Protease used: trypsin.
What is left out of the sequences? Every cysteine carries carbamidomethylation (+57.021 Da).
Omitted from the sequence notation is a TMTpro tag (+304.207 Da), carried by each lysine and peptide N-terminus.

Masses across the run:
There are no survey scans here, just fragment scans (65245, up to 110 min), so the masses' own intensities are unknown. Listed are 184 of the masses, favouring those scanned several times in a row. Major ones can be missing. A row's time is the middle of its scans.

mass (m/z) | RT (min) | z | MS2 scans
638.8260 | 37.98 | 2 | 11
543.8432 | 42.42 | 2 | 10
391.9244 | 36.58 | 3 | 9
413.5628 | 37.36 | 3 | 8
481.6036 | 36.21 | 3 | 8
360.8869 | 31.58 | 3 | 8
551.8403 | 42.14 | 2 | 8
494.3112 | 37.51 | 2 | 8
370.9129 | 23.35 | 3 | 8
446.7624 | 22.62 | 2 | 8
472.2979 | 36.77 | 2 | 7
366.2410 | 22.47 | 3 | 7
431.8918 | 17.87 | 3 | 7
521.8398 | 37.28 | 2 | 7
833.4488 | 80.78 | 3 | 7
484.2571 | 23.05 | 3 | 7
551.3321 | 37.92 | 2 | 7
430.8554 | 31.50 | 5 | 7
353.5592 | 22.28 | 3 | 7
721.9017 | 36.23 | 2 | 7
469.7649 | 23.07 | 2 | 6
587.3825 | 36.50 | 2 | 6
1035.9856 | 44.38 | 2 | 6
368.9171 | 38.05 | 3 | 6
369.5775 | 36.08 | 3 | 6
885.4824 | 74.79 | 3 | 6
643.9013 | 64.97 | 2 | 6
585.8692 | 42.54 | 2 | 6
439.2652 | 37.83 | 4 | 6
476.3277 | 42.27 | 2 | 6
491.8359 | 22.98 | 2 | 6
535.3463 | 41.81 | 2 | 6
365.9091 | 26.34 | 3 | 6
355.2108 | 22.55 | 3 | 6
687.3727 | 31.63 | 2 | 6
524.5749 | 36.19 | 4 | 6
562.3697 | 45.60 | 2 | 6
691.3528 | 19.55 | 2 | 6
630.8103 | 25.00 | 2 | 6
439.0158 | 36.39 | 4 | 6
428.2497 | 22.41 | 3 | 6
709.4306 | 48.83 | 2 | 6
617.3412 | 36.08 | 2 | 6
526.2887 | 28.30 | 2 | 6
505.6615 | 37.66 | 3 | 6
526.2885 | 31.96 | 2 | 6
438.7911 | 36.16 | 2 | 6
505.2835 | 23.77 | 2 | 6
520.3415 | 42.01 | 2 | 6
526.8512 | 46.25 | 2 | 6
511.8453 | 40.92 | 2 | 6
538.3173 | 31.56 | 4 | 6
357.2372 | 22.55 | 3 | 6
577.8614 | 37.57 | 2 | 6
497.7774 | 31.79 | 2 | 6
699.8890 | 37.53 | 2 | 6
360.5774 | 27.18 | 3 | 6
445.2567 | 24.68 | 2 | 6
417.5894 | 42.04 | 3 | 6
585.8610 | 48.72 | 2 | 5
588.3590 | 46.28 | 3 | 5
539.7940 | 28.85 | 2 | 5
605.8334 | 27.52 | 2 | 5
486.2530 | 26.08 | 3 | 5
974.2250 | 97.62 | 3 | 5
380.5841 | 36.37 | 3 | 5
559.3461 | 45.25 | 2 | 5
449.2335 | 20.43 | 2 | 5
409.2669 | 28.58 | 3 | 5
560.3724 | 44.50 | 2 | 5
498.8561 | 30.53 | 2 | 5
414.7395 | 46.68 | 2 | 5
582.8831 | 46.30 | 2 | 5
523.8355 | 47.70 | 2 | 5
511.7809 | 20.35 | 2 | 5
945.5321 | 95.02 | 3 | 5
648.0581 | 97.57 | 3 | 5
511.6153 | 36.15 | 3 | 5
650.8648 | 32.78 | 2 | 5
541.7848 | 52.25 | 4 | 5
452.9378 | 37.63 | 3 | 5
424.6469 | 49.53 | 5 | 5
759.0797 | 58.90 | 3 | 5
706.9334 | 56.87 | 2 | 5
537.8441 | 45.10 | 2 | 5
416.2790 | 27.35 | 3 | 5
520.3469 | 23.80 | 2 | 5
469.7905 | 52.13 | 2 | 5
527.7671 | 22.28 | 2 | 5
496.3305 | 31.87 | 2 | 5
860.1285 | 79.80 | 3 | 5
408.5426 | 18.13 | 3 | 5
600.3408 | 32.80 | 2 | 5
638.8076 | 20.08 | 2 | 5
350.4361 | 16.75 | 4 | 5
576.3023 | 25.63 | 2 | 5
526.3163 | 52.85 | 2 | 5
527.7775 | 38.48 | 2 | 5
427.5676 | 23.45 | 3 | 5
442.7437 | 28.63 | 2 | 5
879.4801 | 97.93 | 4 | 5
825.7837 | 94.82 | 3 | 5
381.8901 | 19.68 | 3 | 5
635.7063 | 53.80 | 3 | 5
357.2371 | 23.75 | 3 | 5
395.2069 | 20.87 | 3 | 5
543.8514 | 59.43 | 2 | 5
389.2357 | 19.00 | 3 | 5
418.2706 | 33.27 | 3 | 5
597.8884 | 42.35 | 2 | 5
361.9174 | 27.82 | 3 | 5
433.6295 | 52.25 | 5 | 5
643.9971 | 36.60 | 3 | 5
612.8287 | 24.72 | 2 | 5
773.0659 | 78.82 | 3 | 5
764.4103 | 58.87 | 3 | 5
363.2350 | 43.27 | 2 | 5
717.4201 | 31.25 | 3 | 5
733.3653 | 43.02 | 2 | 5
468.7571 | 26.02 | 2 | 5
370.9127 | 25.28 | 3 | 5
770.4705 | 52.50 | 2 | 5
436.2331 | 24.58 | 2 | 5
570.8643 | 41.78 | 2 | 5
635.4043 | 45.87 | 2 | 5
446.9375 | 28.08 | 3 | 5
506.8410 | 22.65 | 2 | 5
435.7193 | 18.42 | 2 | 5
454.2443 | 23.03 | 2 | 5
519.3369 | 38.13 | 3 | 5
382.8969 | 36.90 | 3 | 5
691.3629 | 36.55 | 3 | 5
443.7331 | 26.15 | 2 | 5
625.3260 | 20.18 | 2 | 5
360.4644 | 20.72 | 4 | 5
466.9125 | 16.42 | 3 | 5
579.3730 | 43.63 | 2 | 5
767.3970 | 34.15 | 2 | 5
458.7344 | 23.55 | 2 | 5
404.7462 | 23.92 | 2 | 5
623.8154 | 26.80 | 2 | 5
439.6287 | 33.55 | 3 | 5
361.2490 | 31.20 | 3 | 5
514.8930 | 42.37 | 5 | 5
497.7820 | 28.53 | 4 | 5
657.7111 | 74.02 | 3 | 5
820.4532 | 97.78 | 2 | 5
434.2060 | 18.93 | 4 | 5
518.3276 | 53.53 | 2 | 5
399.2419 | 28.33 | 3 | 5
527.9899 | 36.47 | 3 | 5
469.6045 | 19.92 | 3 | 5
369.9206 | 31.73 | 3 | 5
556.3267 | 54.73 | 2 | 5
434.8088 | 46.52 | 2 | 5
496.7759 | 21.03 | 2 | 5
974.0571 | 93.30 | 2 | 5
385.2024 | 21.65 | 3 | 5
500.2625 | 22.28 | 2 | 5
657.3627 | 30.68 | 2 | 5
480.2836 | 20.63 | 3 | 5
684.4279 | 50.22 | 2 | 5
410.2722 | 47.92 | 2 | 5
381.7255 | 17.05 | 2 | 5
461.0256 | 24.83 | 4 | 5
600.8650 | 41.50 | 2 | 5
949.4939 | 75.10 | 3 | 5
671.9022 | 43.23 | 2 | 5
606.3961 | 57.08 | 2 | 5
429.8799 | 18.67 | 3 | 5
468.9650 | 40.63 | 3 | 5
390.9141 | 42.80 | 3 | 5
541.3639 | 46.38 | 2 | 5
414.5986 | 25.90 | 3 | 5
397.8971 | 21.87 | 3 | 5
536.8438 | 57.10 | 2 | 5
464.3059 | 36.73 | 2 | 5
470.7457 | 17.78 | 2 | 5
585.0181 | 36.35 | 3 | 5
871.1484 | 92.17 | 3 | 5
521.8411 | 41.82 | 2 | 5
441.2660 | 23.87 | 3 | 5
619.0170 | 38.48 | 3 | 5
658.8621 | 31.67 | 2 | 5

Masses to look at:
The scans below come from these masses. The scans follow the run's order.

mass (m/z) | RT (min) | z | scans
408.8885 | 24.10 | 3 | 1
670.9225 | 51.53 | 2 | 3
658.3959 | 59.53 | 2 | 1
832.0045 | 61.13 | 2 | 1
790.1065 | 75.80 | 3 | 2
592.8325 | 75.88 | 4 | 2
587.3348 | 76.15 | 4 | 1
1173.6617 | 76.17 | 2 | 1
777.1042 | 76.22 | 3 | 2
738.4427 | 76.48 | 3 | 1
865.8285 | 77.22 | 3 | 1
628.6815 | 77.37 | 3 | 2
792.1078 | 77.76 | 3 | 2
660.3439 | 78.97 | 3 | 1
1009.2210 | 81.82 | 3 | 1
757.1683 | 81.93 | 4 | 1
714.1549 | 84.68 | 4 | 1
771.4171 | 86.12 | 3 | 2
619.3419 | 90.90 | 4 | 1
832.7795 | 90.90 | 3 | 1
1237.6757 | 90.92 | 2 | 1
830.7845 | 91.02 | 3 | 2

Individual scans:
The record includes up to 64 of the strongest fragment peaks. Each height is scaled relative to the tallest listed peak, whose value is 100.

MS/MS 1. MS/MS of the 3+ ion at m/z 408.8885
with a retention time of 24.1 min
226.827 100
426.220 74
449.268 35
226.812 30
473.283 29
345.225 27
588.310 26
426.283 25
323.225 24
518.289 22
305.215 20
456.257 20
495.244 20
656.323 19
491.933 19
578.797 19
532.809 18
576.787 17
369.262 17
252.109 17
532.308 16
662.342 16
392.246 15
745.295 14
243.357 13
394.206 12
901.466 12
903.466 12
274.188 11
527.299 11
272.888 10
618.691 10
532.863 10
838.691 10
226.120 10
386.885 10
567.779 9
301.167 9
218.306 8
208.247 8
Match: SGSTDQAVR (99%)
Peak identities:
y2+ 274.188
y3+ 345.225
y4+ 473.283
y5+ 588.310
b1+ 392.246
b2+ 449.268
y4-NH3+ 456.257
b3-H2O+ 518.289
whole tag 305.215

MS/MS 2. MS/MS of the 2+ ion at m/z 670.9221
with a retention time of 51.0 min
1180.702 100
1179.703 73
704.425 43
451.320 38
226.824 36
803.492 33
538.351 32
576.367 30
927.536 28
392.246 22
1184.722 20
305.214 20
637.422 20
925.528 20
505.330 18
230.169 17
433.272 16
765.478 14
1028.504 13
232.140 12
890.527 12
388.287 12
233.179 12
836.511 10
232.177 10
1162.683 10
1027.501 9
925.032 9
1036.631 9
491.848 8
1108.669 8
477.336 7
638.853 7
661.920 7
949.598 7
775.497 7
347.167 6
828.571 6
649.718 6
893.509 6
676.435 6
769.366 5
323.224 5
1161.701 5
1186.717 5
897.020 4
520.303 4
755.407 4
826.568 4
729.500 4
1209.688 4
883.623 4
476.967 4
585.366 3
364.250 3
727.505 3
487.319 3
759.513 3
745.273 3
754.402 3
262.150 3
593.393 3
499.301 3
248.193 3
Match: SLAQVSK (99%)
Peak identities:
y1+ 451.320
y2+ 538.351
y3+ 637.422
y4+ 765.478
y5+ 836.511
y6+ 949.598
b1+ 392.246
b2+ 505.330
b3+ 576.367
b4+ 704.425
b5+ 803.492
b6+ 890.527
b2-H2O+ 487.319
a1+ 364.250
a2+ 477.336
a4+ 676.435
a5+ 775.497
precursor-H2O++ 661.920
whole tag 305.214

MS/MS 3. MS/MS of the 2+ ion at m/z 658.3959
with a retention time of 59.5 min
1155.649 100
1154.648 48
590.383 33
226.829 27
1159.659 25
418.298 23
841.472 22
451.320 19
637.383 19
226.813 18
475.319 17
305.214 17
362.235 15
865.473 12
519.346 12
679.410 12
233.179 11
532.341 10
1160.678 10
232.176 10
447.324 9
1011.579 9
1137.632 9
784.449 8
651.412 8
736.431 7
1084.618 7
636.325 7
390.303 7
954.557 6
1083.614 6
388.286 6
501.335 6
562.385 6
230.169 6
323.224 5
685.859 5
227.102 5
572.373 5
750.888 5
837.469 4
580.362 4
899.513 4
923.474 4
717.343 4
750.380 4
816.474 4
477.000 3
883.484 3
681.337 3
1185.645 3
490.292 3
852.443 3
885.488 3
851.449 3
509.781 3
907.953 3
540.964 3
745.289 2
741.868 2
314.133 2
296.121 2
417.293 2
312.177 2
Match: GIGFGEK (99%)
Peak identities:
y1+ 451.320
y2+ 580.362
y3+ 637.383
y4+ 784.449
y5+ 841.472
y6+ 954.557
b1+ 362.235
b2+ 475.319
b3+ 532.341
b4+ 679.410
b5+ 736.431
b6+ 865.473
a2+ 447.324
a4+ 651.412
whole tag 305.214

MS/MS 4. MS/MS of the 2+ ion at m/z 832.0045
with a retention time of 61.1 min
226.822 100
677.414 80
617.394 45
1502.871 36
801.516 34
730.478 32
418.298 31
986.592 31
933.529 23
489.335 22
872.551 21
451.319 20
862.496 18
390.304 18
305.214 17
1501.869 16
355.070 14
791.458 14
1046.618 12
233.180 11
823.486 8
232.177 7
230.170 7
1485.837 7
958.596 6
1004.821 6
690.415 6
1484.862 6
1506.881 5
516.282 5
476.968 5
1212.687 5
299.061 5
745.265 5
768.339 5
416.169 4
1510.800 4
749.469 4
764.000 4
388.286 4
Match: LAQIAANPEK (99%)
Peak identities:
y1+ 451.319
y3+ 677.414
y4+ 791.458
y5+ 862.496
y6+ 933.529
y7+ 1046.618
b1+ 418.298
b2+ 489.335
b3+ 617.394
b4+ 730.478
b5+ 801.516
b6+ 872.551
b7+ 986.592
b9+ 1212.687
a1+ 390.304
a7+ 958.596
precursor-NH3++ 823.486
whole tag 305.214

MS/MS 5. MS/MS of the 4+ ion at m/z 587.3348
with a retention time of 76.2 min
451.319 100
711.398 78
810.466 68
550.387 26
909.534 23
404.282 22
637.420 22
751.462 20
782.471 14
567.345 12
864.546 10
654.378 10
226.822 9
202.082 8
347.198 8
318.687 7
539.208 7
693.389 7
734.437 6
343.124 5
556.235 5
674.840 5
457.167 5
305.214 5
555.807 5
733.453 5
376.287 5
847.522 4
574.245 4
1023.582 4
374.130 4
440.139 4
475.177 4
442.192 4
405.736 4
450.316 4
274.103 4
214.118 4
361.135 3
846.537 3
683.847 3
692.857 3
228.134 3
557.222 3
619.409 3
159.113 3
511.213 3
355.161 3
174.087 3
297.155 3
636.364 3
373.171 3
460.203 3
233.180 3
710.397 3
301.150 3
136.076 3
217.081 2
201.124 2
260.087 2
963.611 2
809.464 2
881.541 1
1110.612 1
Match: VYSGVVNSGDTVLNSVK (99%)
Peak identities:
y1+ 451.319
y2+ 550.387
y3+ 637.420
y4+ 751.462
y5+ 864.546
y6+ 963.611
b1+ 404.282
b2+ 567.345
b3+ 654.378
b4+ 711.398
b5+ 810.466
b6+ 909.534
b7+ 1023.582
b8+ 1110.612
y3-H2O+ 619.409
y4-H2O+ 733.453
y4-NH3+ 734.437
y5-H2O+ 846.537
y5-NH3+ 847.522
y11-H2O++ 710.397
y13-H2O++ 809.464
b3-H2O+ 636.364
b4-H2O+ 693.389
a1+ 376.287
a5+ 782.471
a6+ 881.541
int(NS-CO) 174.087
int(TV) 201.124
int(NS) 202.082
int(VN) 214.118
int(DT) 217.081
int(LN) 228.134
int(SGD) 260.087
int(GDT) 274.103
int(VNS) 301.150
int(SGDT) 361.135
int(GDTV) 373.171
int(NSGD) 374.130
imm. Y 136.076
whole tag 305.214

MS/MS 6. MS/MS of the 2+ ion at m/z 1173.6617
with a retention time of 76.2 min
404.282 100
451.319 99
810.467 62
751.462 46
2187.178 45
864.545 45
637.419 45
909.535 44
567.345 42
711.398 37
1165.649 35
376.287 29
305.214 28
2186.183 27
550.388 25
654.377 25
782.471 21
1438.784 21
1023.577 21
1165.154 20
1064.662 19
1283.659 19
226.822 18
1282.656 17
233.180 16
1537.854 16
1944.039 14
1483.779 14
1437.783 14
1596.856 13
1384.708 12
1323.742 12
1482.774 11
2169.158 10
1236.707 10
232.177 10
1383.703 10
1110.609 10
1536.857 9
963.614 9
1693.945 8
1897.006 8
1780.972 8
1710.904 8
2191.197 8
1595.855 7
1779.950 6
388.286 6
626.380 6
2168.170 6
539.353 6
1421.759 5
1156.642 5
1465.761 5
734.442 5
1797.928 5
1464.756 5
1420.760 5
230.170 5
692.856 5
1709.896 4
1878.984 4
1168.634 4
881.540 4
The same neutral mass as scan 5, at another charge and at about the same time. Recurring here: that scan's b7+, b8+, y1+, y2+, y3+, y4+, y5+ and y6+.
Match: VYSGVVNSGDTVLNSVK (99%)
Peak identities:
y1+ 451.319
y2+ 550.388
y3+ 637.419
y4+ 751.462
y5+ 864.545
y6+ 963.614
y7+ 1064.662
y9+ 1236.707
y10+ 1323.742
y11+ 1437.783
y12+ 1536.857
b1+ 404.282
b2+ 567.345
b3+ 654.377
b4+ 711.398
b5+ 810.467
b6+ 909.535
b7+ 1023.577
b8+ 1110.609
b10+ 1282.656
b11+ 1383.703
b12+ 1482.774
b13+ 1595.855
b14+ 1709.896
y4-NH3+ 734.442
y11-NH3+ 1420.760
b12-H2O+ 1464.756
b16-NH3+ 1878.984
a1+ 376.287
a2+ 539.353
a3+ 626.380
a5+ 782.471
a6+ 881.540
precursor-NH3++ 1165.154
whole tag 305.214
precursor-NH3++ 13C 1165.649
b10+ 13C 1283.659
b11+ 13C 1384.708
y11-NH3+ 13C 1421.759
y11+ 13C 1438.784
b12-H2O+ 13C 1465.761
b12+ 13C 1483.779
y12+ 13C 1537.854
b13+ 13C 1596.856
b14+ 13C 1710.904

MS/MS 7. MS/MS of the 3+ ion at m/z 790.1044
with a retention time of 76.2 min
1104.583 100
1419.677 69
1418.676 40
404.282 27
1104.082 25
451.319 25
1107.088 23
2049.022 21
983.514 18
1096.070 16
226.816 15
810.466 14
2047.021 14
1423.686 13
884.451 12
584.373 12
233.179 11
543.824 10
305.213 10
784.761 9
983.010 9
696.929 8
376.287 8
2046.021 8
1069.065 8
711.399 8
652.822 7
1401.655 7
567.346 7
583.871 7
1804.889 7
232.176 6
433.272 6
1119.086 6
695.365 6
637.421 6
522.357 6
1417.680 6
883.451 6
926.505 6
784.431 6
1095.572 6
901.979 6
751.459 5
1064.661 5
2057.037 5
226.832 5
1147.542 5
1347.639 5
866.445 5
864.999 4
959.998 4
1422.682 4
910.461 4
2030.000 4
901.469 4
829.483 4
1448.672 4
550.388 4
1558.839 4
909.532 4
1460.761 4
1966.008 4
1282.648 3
Against scan 5, this peptide measures about 21.98 Da heavier. Recurring here: that scan's b2+, b4+, b5+, b6+, y1+, y2+, y3+ and y4+.
Match: VYSGVVNSGDTVLNSVK and a sodium ion in place of a proton (+21.982 Da), position not fixed by the fragments (90%)
Peak identities:
y1+ 451.319
y2+ 550.388
y3+ 637.421
y4+ 751.459
y7+ 1064.661
y12+ 1558.839
y15++ 901.469
y16++ 983.010
b1+ 404.282
b2+ 567.346
b4+ 711.399
b5+ 810.466
b6+ 909.532
a1+ 376.287
precursor-NH3+++ 784.431
whole tag 305.213
precursor-NH3+++ 13C 784.761
y15++ 13C 901.979
y16++ 13C 983.514

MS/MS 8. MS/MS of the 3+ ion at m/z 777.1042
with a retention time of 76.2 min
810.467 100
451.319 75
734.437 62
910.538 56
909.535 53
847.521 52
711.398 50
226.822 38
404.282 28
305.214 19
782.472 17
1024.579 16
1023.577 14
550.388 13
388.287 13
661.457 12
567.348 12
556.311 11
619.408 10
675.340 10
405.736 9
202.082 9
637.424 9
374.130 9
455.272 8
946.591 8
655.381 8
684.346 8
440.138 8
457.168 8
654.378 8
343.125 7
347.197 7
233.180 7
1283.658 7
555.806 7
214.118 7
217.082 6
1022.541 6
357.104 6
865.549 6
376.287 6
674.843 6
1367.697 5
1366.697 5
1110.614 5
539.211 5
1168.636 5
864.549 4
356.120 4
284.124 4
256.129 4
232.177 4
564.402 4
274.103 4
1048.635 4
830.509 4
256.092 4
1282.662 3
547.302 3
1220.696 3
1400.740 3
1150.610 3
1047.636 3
Match: unknown

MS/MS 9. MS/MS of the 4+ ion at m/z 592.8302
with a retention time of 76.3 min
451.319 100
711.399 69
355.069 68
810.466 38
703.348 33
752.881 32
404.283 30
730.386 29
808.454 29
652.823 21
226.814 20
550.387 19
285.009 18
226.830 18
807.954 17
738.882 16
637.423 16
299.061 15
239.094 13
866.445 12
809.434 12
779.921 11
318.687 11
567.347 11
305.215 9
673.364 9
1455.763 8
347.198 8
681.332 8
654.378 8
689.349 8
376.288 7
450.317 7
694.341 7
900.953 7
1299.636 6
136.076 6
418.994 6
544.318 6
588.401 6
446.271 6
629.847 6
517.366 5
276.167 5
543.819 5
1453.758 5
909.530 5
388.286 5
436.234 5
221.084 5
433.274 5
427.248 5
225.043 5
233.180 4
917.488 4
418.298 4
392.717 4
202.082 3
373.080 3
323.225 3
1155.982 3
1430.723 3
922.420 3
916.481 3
The same neutral mass as scan 7, in a different charge state and at about the same time. Shared peaks include scan 7's b1+, b2+, b4+, b5+, b6+, y1+, y2+ and y3+.
Match: VYSGVVNSGDTVLNSVK with a sodium ion in place of a proton (+21.982 Da); the site is not settled (90%)
Peak identities:
y1+ 451.319
y2+ 550.387
y3+ 637.423
y9++ 629.847
y10++ 673.364
y11++ 730.386
y12++ 779.921
b1+ 404.283
b2+ 567.347
b3+ 654.378
b4+ 711.399
b5+ 810.466
b6+ 909.530
a1+ 376.288
int(NS) 202.082
imm. Y 136.076
whole tag 305.215

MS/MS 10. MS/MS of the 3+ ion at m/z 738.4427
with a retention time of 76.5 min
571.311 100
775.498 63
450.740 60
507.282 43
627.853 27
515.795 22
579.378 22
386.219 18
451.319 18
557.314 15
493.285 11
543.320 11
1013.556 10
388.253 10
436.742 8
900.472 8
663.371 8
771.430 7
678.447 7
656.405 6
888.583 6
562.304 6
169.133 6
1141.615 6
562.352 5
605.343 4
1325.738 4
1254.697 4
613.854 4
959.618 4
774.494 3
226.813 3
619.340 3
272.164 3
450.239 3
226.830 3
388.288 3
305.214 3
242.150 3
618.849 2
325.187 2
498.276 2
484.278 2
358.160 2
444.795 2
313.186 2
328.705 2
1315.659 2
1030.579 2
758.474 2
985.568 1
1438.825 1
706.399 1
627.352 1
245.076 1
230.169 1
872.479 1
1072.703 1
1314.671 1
Match: THIDELQLALPVQK (99%)
Peak identities:
y1+ 451.319
y2+ 579.378
y3+ 678.447
y4+ 775.498
y4++ 388.253
y5+ 888.583
y5++ 444.795
y6+ 959.618
y7+ 1072.703
b2+ 543.320
b2++ 272.164
b3+ 656.405
b3++ 328.705
b4+ 771.430
b4++ 386.219
b5+ 900.472
b5++ 450.740
b6+ 1013.556
b6++ 507.282
b7+ 1141.615
b7++ 571.311
b8+ 1254.697
b8++ 627.853
b9+ 1325.738
b9++ 663.371
b10+ 1438.825
y2-NH3+ 562.352
y4-NH3+ 758.474
b6-H2O++ 498.276
b7-H2O++ 562.304
b8-H2O++ 618.849
b8-NH3++ 619.340
a5+ 872.479
a6+ 985.568
int(LQ) 242.150
int(DE) 245.076
int(QLA) 313.186
int(PVQ) 325.187
int(IDE) 358.160
int(ELQL) 484.278
whole tag 305.214

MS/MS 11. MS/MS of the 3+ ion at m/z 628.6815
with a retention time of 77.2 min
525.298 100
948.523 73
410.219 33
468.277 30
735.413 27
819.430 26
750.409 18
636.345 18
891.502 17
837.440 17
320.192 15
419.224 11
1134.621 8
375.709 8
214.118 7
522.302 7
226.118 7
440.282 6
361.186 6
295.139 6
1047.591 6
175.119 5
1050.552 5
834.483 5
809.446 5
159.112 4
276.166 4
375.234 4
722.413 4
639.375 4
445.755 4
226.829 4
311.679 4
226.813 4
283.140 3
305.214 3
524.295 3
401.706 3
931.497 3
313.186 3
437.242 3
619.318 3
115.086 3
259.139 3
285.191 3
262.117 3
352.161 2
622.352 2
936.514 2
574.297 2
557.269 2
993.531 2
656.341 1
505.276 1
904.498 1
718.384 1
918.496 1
Match: YGPQSVGGVVNFVTR (99%)
Peak identities:
y1+ 175.119
y2+ 276.166
y3+ 375.234
y4+ 522.302
y5+ 636.345
y6+ 735.413
y7+ 834.483
y8+ 891.502
y9+ 948.523
y10+ 1047.591
y10++ 524.295
y11+ 1134.621
b1+ 468.277
b2+ 525.298
b3+ 622.352
b4+ 750.409
b5+ 837.440
b6+ 936.514
b7+ 993.531
b8+ 1050.552
y2-NH3+ 259.139
y4-NH3+ 505.276
y5-NH3+ 619.318
y6-NH3+ 718.384
y9-NH3+ 931.497
b5-H2O+ 819.430
b6-H2O+ 918.496
a1+ 440.282
a4+ 722.413
a5+ 809.446
int(VN) 214.118
int(PQ) 226.118
int(NF) 262.117
int(GPQ) 283.140
int(VVN) 313.186
int(VNF) 361.186
whole tag 305.214

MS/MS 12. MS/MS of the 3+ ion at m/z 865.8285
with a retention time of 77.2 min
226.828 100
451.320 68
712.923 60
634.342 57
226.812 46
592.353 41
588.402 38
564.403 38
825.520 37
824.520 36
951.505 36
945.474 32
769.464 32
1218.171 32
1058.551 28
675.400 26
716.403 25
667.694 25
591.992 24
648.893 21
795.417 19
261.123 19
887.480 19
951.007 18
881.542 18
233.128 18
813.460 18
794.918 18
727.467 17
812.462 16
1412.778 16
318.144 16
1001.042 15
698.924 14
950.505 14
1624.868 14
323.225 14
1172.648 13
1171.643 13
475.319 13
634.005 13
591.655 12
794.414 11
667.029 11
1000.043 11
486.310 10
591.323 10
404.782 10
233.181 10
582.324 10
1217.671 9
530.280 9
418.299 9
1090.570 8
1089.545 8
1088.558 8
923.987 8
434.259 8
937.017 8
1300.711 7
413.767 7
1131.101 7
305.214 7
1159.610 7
Match: AKYPDLQIIGGN(deam)VATAAGAR (80%); else something else (20%)
Peak identities:
y8+ 716.403
y11+ 945.474
y12+ 1058.551
y13+ 1171.643
y15+ 1412.778
y17+ 1624.868
b2++ 404.782
b3++ 486.310
b5++ 592.353
b6++ 648.893
b7++ 712.923
b8++ 769.464
whole tag 305.214
y13+ 13C 1172.648

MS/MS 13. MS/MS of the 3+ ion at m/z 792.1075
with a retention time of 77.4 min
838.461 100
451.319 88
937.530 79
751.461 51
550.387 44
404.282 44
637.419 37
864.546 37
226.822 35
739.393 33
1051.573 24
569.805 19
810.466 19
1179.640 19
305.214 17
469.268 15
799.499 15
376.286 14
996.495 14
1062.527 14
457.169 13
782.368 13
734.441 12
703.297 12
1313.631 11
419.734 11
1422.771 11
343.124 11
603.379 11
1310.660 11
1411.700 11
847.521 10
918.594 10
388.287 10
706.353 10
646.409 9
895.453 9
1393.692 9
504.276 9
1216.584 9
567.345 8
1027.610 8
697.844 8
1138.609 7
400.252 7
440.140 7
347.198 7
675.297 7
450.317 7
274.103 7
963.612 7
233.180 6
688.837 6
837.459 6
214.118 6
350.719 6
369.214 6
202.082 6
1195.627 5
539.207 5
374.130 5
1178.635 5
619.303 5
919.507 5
Against scan 5, the neutral mass is about 27.99 Da heavier. The peaks in common include scan 5's b1+, b2+, y1+, y2+, y3+, y4+, y5+ and y6+. Shifted by that mass: scan 5's b4+ to 739.393, b5+ to 838.461, b6+ to 937.530, b7+ to 1051.573, b8+ to 1138.609.
Match: VYS(fo)GVVNSGDTVLNSVK (90%)
Peak identities:
y1+ 451.319
y2+ 550.387
y3+ 637.419
y4+ 751.461
y5+ 864.546
y6+ 963.612
b1+ 404.282
b2+ 567.345
b4+ 739.393
b5+ 838.461
b6+ 937.530
b7+ 1051.573
b8+ 1138.609
b9+ 1195.627
b10+ 1310.660
b11+ 1411.700
y4-NH3+ 734.441
y5-NH3+ 847.521
b11-H2O+ 1393.692
a1+ 376.286
a5+ 810.466
int(NS) 202.082
int(VN) 214.118
int(GDT) 274.103
int(NSGD) 374.130
whole tag 305.214

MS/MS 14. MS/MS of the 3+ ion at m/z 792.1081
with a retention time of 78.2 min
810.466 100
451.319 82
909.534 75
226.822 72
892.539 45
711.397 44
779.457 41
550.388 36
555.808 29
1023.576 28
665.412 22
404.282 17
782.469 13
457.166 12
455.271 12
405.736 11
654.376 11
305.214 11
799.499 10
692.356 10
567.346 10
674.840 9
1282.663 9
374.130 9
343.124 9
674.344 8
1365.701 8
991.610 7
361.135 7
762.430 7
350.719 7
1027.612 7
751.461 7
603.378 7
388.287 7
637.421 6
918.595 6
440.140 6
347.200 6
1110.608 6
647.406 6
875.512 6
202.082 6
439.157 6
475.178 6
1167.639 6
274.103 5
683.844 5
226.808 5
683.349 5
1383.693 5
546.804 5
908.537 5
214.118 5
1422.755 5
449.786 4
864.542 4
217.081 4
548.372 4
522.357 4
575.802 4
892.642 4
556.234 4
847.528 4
Same precursor as scan 13. A modification may sit on another residue here, which would move the fragments between the two sites. Shared peaks include scan 13's b1+, b2+, y1+ and y2+.
Match: VYSGVVNSGDTVLNS(fo)VK (90%)
Peak identities:
y1+ 451.319
y2+ 550.388
y3+ 665.412
y4+ 779.457
y5+ 892.539
y6+ 991.610
b1+ 404.282
b2+ 567.346
b3+ 654.376
b4+ 711.397
b5+ 810.466
b6+ 909.534
b7+ 1023.576
b8+ 1110.608
b9+ 1167.639
b10+ 1282.663
b11+ 1383.693
y3-H2O+ 647.406
y4-NH3+ 762.430
y5-NH3+ 875.512
b11-H2O+ 1365.701
a5+ 782.469
int(NS) 202.082
int(VN) 214.118
int(DT) 217.081
int(GDT) 274.103
int(SGDT) 361.135
int(NSGD) 374.130
whole tag 305.214

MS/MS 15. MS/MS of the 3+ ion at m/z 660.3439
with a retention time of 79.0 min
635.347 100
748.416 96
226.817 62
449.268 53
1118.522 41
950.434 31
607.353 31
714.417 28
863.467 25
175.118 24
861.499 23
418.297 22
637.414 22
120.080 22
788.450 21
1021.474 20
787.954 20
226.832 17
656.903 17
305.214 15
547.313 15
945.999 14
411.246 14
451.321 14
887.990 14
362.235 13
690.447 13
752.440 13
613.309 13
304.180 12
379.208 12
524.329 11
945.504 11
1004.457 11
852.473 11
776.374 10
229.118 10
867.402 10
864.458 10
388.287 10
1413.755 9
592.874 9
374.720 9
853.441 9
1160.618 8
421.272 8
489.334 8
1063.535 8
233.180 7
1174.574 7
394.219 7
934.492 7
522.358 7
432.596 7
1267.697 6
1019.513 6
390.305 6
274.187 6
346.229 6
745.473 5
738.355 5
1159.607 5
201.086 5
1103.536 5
Match: IASGDLPASSYSFGFR (99%)
Peak identities:
y1+ 175.118
y3+ 379.208
y5+ 613.309
y6+ 776.374
y8+ 950.434
y9+ 1021.474
y10+ 1118.522
b1+ 418.297
b2+ 489.334
b5+ 748.416
b6+ 861.499
a1+ 390.305
imm. F 120.080
whole tag 305.214

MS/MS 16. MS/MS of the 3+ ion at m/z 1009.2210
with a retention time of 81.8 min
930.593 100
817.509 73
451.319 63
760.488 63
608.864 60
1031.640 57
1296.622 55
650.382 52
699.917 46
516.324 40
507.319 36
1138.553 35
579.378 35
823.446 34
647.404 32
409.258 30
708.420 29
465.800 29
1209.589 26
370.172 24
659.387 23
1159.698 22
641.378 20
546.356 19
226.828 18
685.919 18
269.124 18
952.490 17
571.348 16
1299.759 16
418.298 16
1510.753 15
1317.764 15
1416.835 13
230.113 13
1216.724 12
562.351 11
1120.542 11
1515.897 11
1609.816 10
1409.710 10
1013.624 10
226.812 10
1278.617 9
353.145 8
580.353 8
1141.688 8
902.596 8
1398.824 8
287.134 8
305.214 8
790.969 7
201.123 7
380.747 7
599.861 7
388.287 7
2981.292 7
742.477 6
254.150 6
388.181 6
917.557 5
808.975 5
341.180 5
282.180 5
Match: LQTLGLTQGTVVTISAEGEDEQK (99%)
Peak identities:
y1+ 451.319
y2+ 579.378
y3+ 708.420
y4+ 823.446
y5+ 952.490
y7+ 1138.553
y8+ 1209.589
y9+ 1296.622
y10+ 1409.710
y11+ 1510.753
y12+ 1609.816
b1+ 418.298
b2+ 546.356
b3+ 647.404
b4+ 760.488
b5+ 817.509
b6+ 930.593
b7+ 1031.640
b8+ 1159.698
b9+ 1216.724
b10+ 1317.764
b11+ 1416.835
b12+ 1515.897
y2-NH3+ 562.351
y7-H2O+ 1120.542
y9-H2O+ 1278.617
b4-H2O+ 742.477
b7-H2O+ 1013.624
b8-H2O+ 1141.688
b10-H2O+ 1299.759
b11-H2O+ 1398.824
a6+ 902.596
int(TV) 201.123
int(QT) 230.113
int(TQG-H2O) 269.124
int(TQG) 287.134
int(TQGT) 388.181
whole tag 305.214

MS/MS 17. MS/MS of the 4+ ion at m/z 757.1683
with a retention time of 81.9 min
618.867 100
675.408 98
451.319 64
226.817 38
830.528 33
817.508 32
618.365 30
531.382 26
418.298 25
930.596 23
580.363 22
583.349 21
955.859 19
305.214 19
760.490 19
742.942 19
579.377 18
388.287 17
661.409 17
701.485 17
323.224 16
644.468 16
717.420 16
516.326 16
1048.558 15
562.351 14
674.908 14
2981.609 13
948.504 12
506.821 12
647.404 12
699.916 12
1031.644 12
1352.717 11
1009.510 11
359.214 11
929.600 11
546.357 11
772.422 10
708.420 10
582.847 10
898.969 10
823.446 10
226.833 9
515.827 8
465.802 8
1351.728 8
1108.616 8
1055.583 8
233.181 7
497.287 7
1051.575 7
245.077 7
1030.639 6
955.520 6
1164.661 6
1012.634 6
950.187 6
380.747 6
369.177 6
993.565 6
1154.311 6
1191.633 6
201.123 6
The same neutral mass as scan 16, in a different charge state and at about the same time. Recurring here: scan 16's b4+, b5+, b6+, b7+, y1+, y2+, y3+ and y4+.
Match: LQTLGLTQGTVVTISAEGEDEQK (99%)
Peak identities:
y1+ 451.319
y2+ 579.377
y3+ 708.420
y4+ 823.446
y6+ 1009.510
b1+ 418.298
b2+ 546.357
b3+ 647.404
b4+ 760.490
b5+ 817.508
b6+ 930.596
b7+ 1031.644
y2-NH3+ 562.351
whole tag 305.214

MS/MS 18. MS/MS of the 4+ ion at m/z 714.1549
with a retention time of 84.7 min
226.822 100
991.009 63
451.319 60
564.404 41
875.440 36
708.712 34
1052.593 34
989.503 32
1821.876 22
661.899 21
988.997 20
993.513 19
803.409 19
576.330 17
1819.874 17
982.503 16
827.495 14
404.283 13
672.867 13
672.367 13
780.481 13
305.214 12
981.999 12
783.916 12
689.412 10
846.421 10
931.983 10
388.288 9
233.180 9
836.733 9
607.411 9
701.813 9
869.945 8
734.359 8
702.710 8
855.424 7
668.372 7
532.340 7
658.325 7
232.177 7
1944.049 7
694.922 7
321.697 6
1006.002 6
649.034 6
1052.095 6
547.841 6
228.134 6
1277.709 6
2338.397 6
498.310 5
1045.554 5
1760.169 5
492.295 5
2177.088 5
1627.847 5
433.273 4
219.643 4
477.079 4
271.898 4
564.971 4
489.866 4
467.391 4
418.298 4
Match: ADQDSRPIGVFDSGIGGLTVLK (90%)
Peak identities:
y1+ 451.319
y2+ 564.404
b4+ 734.359
b10++ 672.367
b12++ 803.409
b14++ 875.440
b15++ 931.983
b17++ 988.997
b18++ 1045.554
int(GIG) 228.134
whole tag 305.214
b10++ 13C 672.867
b17++ 13C 989.503

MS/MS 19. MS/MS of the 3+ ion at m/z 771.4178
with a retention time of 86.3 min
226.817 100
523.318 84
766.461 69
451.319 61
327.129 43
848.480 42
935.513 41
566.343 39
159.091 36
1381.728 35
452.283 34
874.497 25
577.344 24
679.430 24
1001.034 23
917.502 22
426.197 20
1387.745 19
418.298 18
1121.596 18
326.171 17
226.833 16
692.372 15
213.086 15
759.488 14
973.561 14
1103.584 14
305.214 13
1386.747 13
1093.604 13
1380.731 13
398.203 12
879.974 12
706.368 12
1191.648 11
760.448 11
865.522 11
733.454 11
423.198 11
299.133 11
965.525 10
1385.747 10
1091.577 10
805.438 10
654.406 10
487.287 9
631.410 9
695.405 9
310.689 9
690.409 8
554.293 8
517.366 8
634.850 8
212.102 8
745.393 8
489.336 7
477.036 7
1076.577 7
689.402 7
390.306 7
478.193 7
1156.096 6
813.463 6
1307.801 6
Match: FAPLN(deam)SWPDNVSLDK (99%)
Peak identities:
y1+ 451.319
y2+ 566.343
y3+ 679.430
y4+ 766.461
y5+ 865.522
y8+ 1191.648
b1+ 452.283
b2+ 523.318
b4+ 733.454
b5+ 848.480
b6+ 935.513
b7+ 1121.596
y7-H2O+ 1076.577
b6-H2O+ 917.502
b7-H2O+ 1103.584
a7+ 1093.604
int(PD) 213.086
int(PLN(deam)) 326.171
int(PDN) 327.129
int(PDNV) 426.197
imm. W 159.091
whole tag 305.214

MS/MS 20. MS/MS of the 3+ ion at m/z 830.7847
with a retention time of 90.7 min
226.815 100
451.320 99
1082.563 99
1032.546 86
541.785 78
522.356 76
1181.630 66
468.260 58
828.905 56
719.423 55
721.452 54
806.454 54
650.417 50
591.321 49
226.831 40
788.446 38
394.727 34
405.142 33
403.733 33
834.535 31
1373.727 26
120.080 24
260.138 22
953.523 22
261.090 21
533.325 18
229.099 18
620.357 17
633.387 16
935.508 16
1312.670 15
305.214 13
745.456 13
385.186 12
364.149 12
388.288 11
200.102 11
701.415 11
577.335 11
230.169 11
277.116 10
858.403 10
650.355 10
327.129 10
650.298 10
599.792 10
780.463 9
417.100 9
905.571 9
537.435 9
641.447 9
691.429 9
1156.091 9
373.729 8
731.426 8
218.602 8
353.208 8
Match: IDSVSFEVM(ox)EQALAQAK (99%)
Peak identities:
y1+ 451.320
y2+ 522.356
y3+ 650.417
y4+ 721.452
y5+ 834.535
y6+ 905.571
b2+ 533.325
b3+ 620.357
b4+ 719.423
b5+ 806.454
b6+ 953.523
b7+ 1082.563
b8+ 1181.630
y3-NH3+ 633.387
b4-H2O+ 701.415
b5-H2O+ 788.446
b6-H2O+ 935.508
a4+ 691.429
int(QA) 200.102
int(FE) 277.116
int(SFE) 364.149
int(M(ox)EQ) 405.142
imm. F 120.080
whole tag 305.214

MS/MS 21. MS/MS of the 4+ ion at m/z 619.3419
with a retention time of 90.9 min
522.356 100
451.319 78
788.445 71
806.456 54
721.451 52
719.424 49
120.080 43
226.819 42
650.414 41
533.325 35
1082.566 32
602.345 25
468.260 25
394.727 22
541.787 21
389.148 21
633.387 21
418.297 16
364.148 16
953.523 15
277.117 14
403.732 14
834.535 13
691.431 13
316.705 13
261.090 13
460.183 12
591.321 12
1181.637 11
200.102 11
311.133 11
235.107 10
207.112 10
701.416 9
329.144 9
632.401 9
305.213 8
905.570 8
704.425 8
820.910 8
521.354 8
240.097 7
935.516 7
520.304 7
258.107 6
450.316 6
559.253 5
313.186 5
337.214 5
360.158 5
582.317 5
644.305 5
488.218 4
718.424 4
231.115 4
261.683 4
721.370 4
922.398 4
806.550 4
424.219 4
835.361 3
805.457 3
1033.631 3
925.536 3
Relative to scan 20, the neutral mass is about 15.99 Da lighter. Shared peaks include that scan's b7+, b8+, y1+, y2+, y3+, y4+, y5+ and y6+.
Match: IDSVSFEVMEQALAQAK (99%)
Peak identities:
y1+ 451.319
y2+ 522.356
y2++ 261.683
y3+ 650.414
y4+ 721.451
y5+ 834.535
y6+ 905.570
y7+ 1033.631
b1+ 418.297
b2+ 533.325
b4+ 719.424
b5+ 806.456
b6+ 953.523
b7+ 1082.566
b8+ 1181.637
y3-H2O+ 632.401
y3-NH3+ 633.387
y4-NH3+ 704.425
b3-H2O+ 602.345
b4-H2O+ 701.416
b5-H2O+ 788.445
b6-H2O+ 935.516
a4+ 691.431
int(QA) 200.102
int(SF-CO) 207.112
int(VM) 231.115
int(SF) 235.107
int(EQ-H2O) 240.097
int(EQ) 258.107
int(ME) 261.090
int(FE) 277.117
int(EQA-H2O) 311.133
int(QAL) 313.186
int(EQA) 329.144
int(EVM) 360.158
int(SFE) 364.148
int(MEQ) 389.148
int(MEQA) 460.183
int(VMEQ) 488.218
imm. F 120.080
whole tag 305.213

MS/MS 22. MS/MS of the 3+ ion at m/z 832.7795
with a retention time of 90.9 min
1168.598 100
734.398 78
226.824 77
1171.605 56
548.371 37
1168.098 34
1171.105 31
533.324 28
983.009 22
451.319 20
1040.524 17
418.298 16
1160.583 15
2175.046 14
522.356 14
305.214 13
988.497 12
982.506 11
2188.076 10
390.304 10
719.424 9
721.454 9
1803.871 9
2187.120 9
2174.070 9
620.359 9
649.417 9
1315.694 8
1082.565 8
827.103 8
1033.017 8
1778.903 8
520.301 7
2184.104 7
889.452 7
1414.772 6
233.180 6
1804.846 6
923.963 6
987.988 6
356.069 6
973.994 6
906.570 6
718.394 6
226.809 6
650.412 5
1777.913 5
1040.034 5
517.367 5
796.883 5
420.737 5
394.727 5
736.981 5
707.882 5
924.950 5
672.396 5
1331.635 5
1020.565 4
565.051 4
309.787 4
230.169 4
Relative to scan 21, this peptide measures about 21.98 Da heavier. The peaks in common include scan 21's b1+, b2+, b4+, b7+, y1+, y2+, y3+ and y4+.
Match: IDSVSFEVMEQALAQAK and a sodium ion in place of a proton (+21.982 Da), position not fixed by the fragments (90%)
Peak identities:
y1+ 451.319
y2+ 522.356
y3+ 650.412
y4+ 721.454
y9+ 1315.694
y10+ 1414.772
y10++ 707.882
y13+ 1777.913
y13++ 889.452
y15++ 982.506
y16++ 1040.034
b1+ 418.298
b2+ 533.324
b3+ 620.359
b4+ 719.424
b7+ 1082.565
y15-NH3++ 973.994
a1+ 390.304
precursor-NH3+++ 827.103
whole tag 305.214
y15++ 13C 983.009
y13+ 13C 1778.903

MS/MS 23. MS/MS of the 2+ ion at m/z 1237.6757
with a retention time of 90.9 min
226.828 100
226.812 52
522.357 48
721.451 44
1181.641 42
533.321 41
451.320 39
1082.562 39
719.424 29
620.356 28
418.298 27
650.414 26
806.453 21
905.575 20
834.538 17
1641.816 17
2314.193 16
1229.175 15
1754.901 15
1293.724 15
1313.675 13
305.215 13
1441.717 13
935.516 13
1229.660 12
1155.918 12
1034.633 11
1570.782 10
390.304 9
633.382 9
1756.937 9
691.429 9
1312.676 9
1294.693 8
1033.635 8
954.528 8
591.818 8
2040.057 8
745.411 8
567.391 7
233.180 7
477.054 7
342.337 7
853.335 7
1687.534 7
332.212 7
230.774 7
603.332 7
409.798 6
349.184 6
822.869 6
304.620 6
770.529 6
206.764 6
The same neutral mass as scan 21, in a different charge state and at about the same time. The peaks in common include scan 21's b8+, y1+, y2+, y3+, y4+, y5+, y6+ and y7+.
Match: IDSVSFEVMEQALAQAK (99%)
Peak identities:
y1+ 451.320
y2+ 522.357
y3+ 650.414
y4+ 721.451
y5+ 834.538
y6+ 905.575
y7+ 1033.635
y9+ 1293.724
b1+ 418.298
b2+ 533.321
b3+ 620.356
b4+ 719.424
b5+ 806.453
b7+ 1082.562
b8+ 1181.641
b9+ 1312.676
b10+ 1441.717
y3-NH3+ 633.382
b6-H2O+ 935.516
a1+ 390.304
a4+ 691.429
precursor-NH3++ 1229.175
whole tag 305.215
b9+ 13C 1313.675

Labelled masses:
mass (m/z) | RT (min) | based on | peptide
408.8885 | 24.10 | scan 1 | SGSTDQAVR
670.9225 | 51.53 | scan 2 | SLAQVSK
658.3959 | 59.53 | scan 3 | GIGFGEK
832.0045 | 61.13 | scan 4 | LAQIAANPEK
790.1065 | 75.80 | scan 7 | VYSGVVNSGDTVLNSVK with a sodium ion in place of a proton (+21.982 Da); the site is not settled
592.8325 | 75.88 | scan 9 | VYSGVVNSGDTVLNSVK with a sodium ion in place of a proton (+21.982 Da) (unlocalised)
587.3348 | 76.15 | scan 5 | VYSGVVNSGDTVLNSVK
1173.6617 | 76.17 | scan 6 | VYSGVVNSGDTVLNSVK
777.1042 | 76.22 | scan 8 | unassigned
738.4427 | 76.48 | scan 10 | THIDELQLALPVQK
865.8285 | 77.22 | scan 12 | AKYPDLQIIGGN(deam)VATAAGAR (uncertain)
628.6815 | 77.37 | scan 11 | YGPQSVGGVVNFVTR
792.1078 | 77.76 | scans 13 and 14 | VYSGVVNSGDTVLNS(fo)VK
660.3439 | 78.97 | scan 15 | IASGDLPASSYSFGFR
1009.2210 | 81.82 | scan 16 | LQTLGLTQGTVVTISAEGEDEQK
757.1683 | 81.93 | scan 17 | LQTLGLTQGTVVTISAEGEDEQK
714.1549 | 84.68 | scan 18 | ADQDSRPIGVFDSGIGGLTVLK
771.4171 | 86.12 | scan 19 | FAPLN(deam)SWPDNVSLDK
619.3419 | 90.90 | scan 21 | IDSVSFEVMEQALAQAK
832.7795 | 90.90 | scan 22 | IDSVSFEVMEQALAQAK with a sodium ion in place of a proton (+21.982 Da); the site is not settled
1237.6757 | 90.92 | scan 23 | IDSVSFEVMEQALAQAK
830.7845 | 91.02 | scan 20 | IDSVSFEVM(ox)EQALAQAK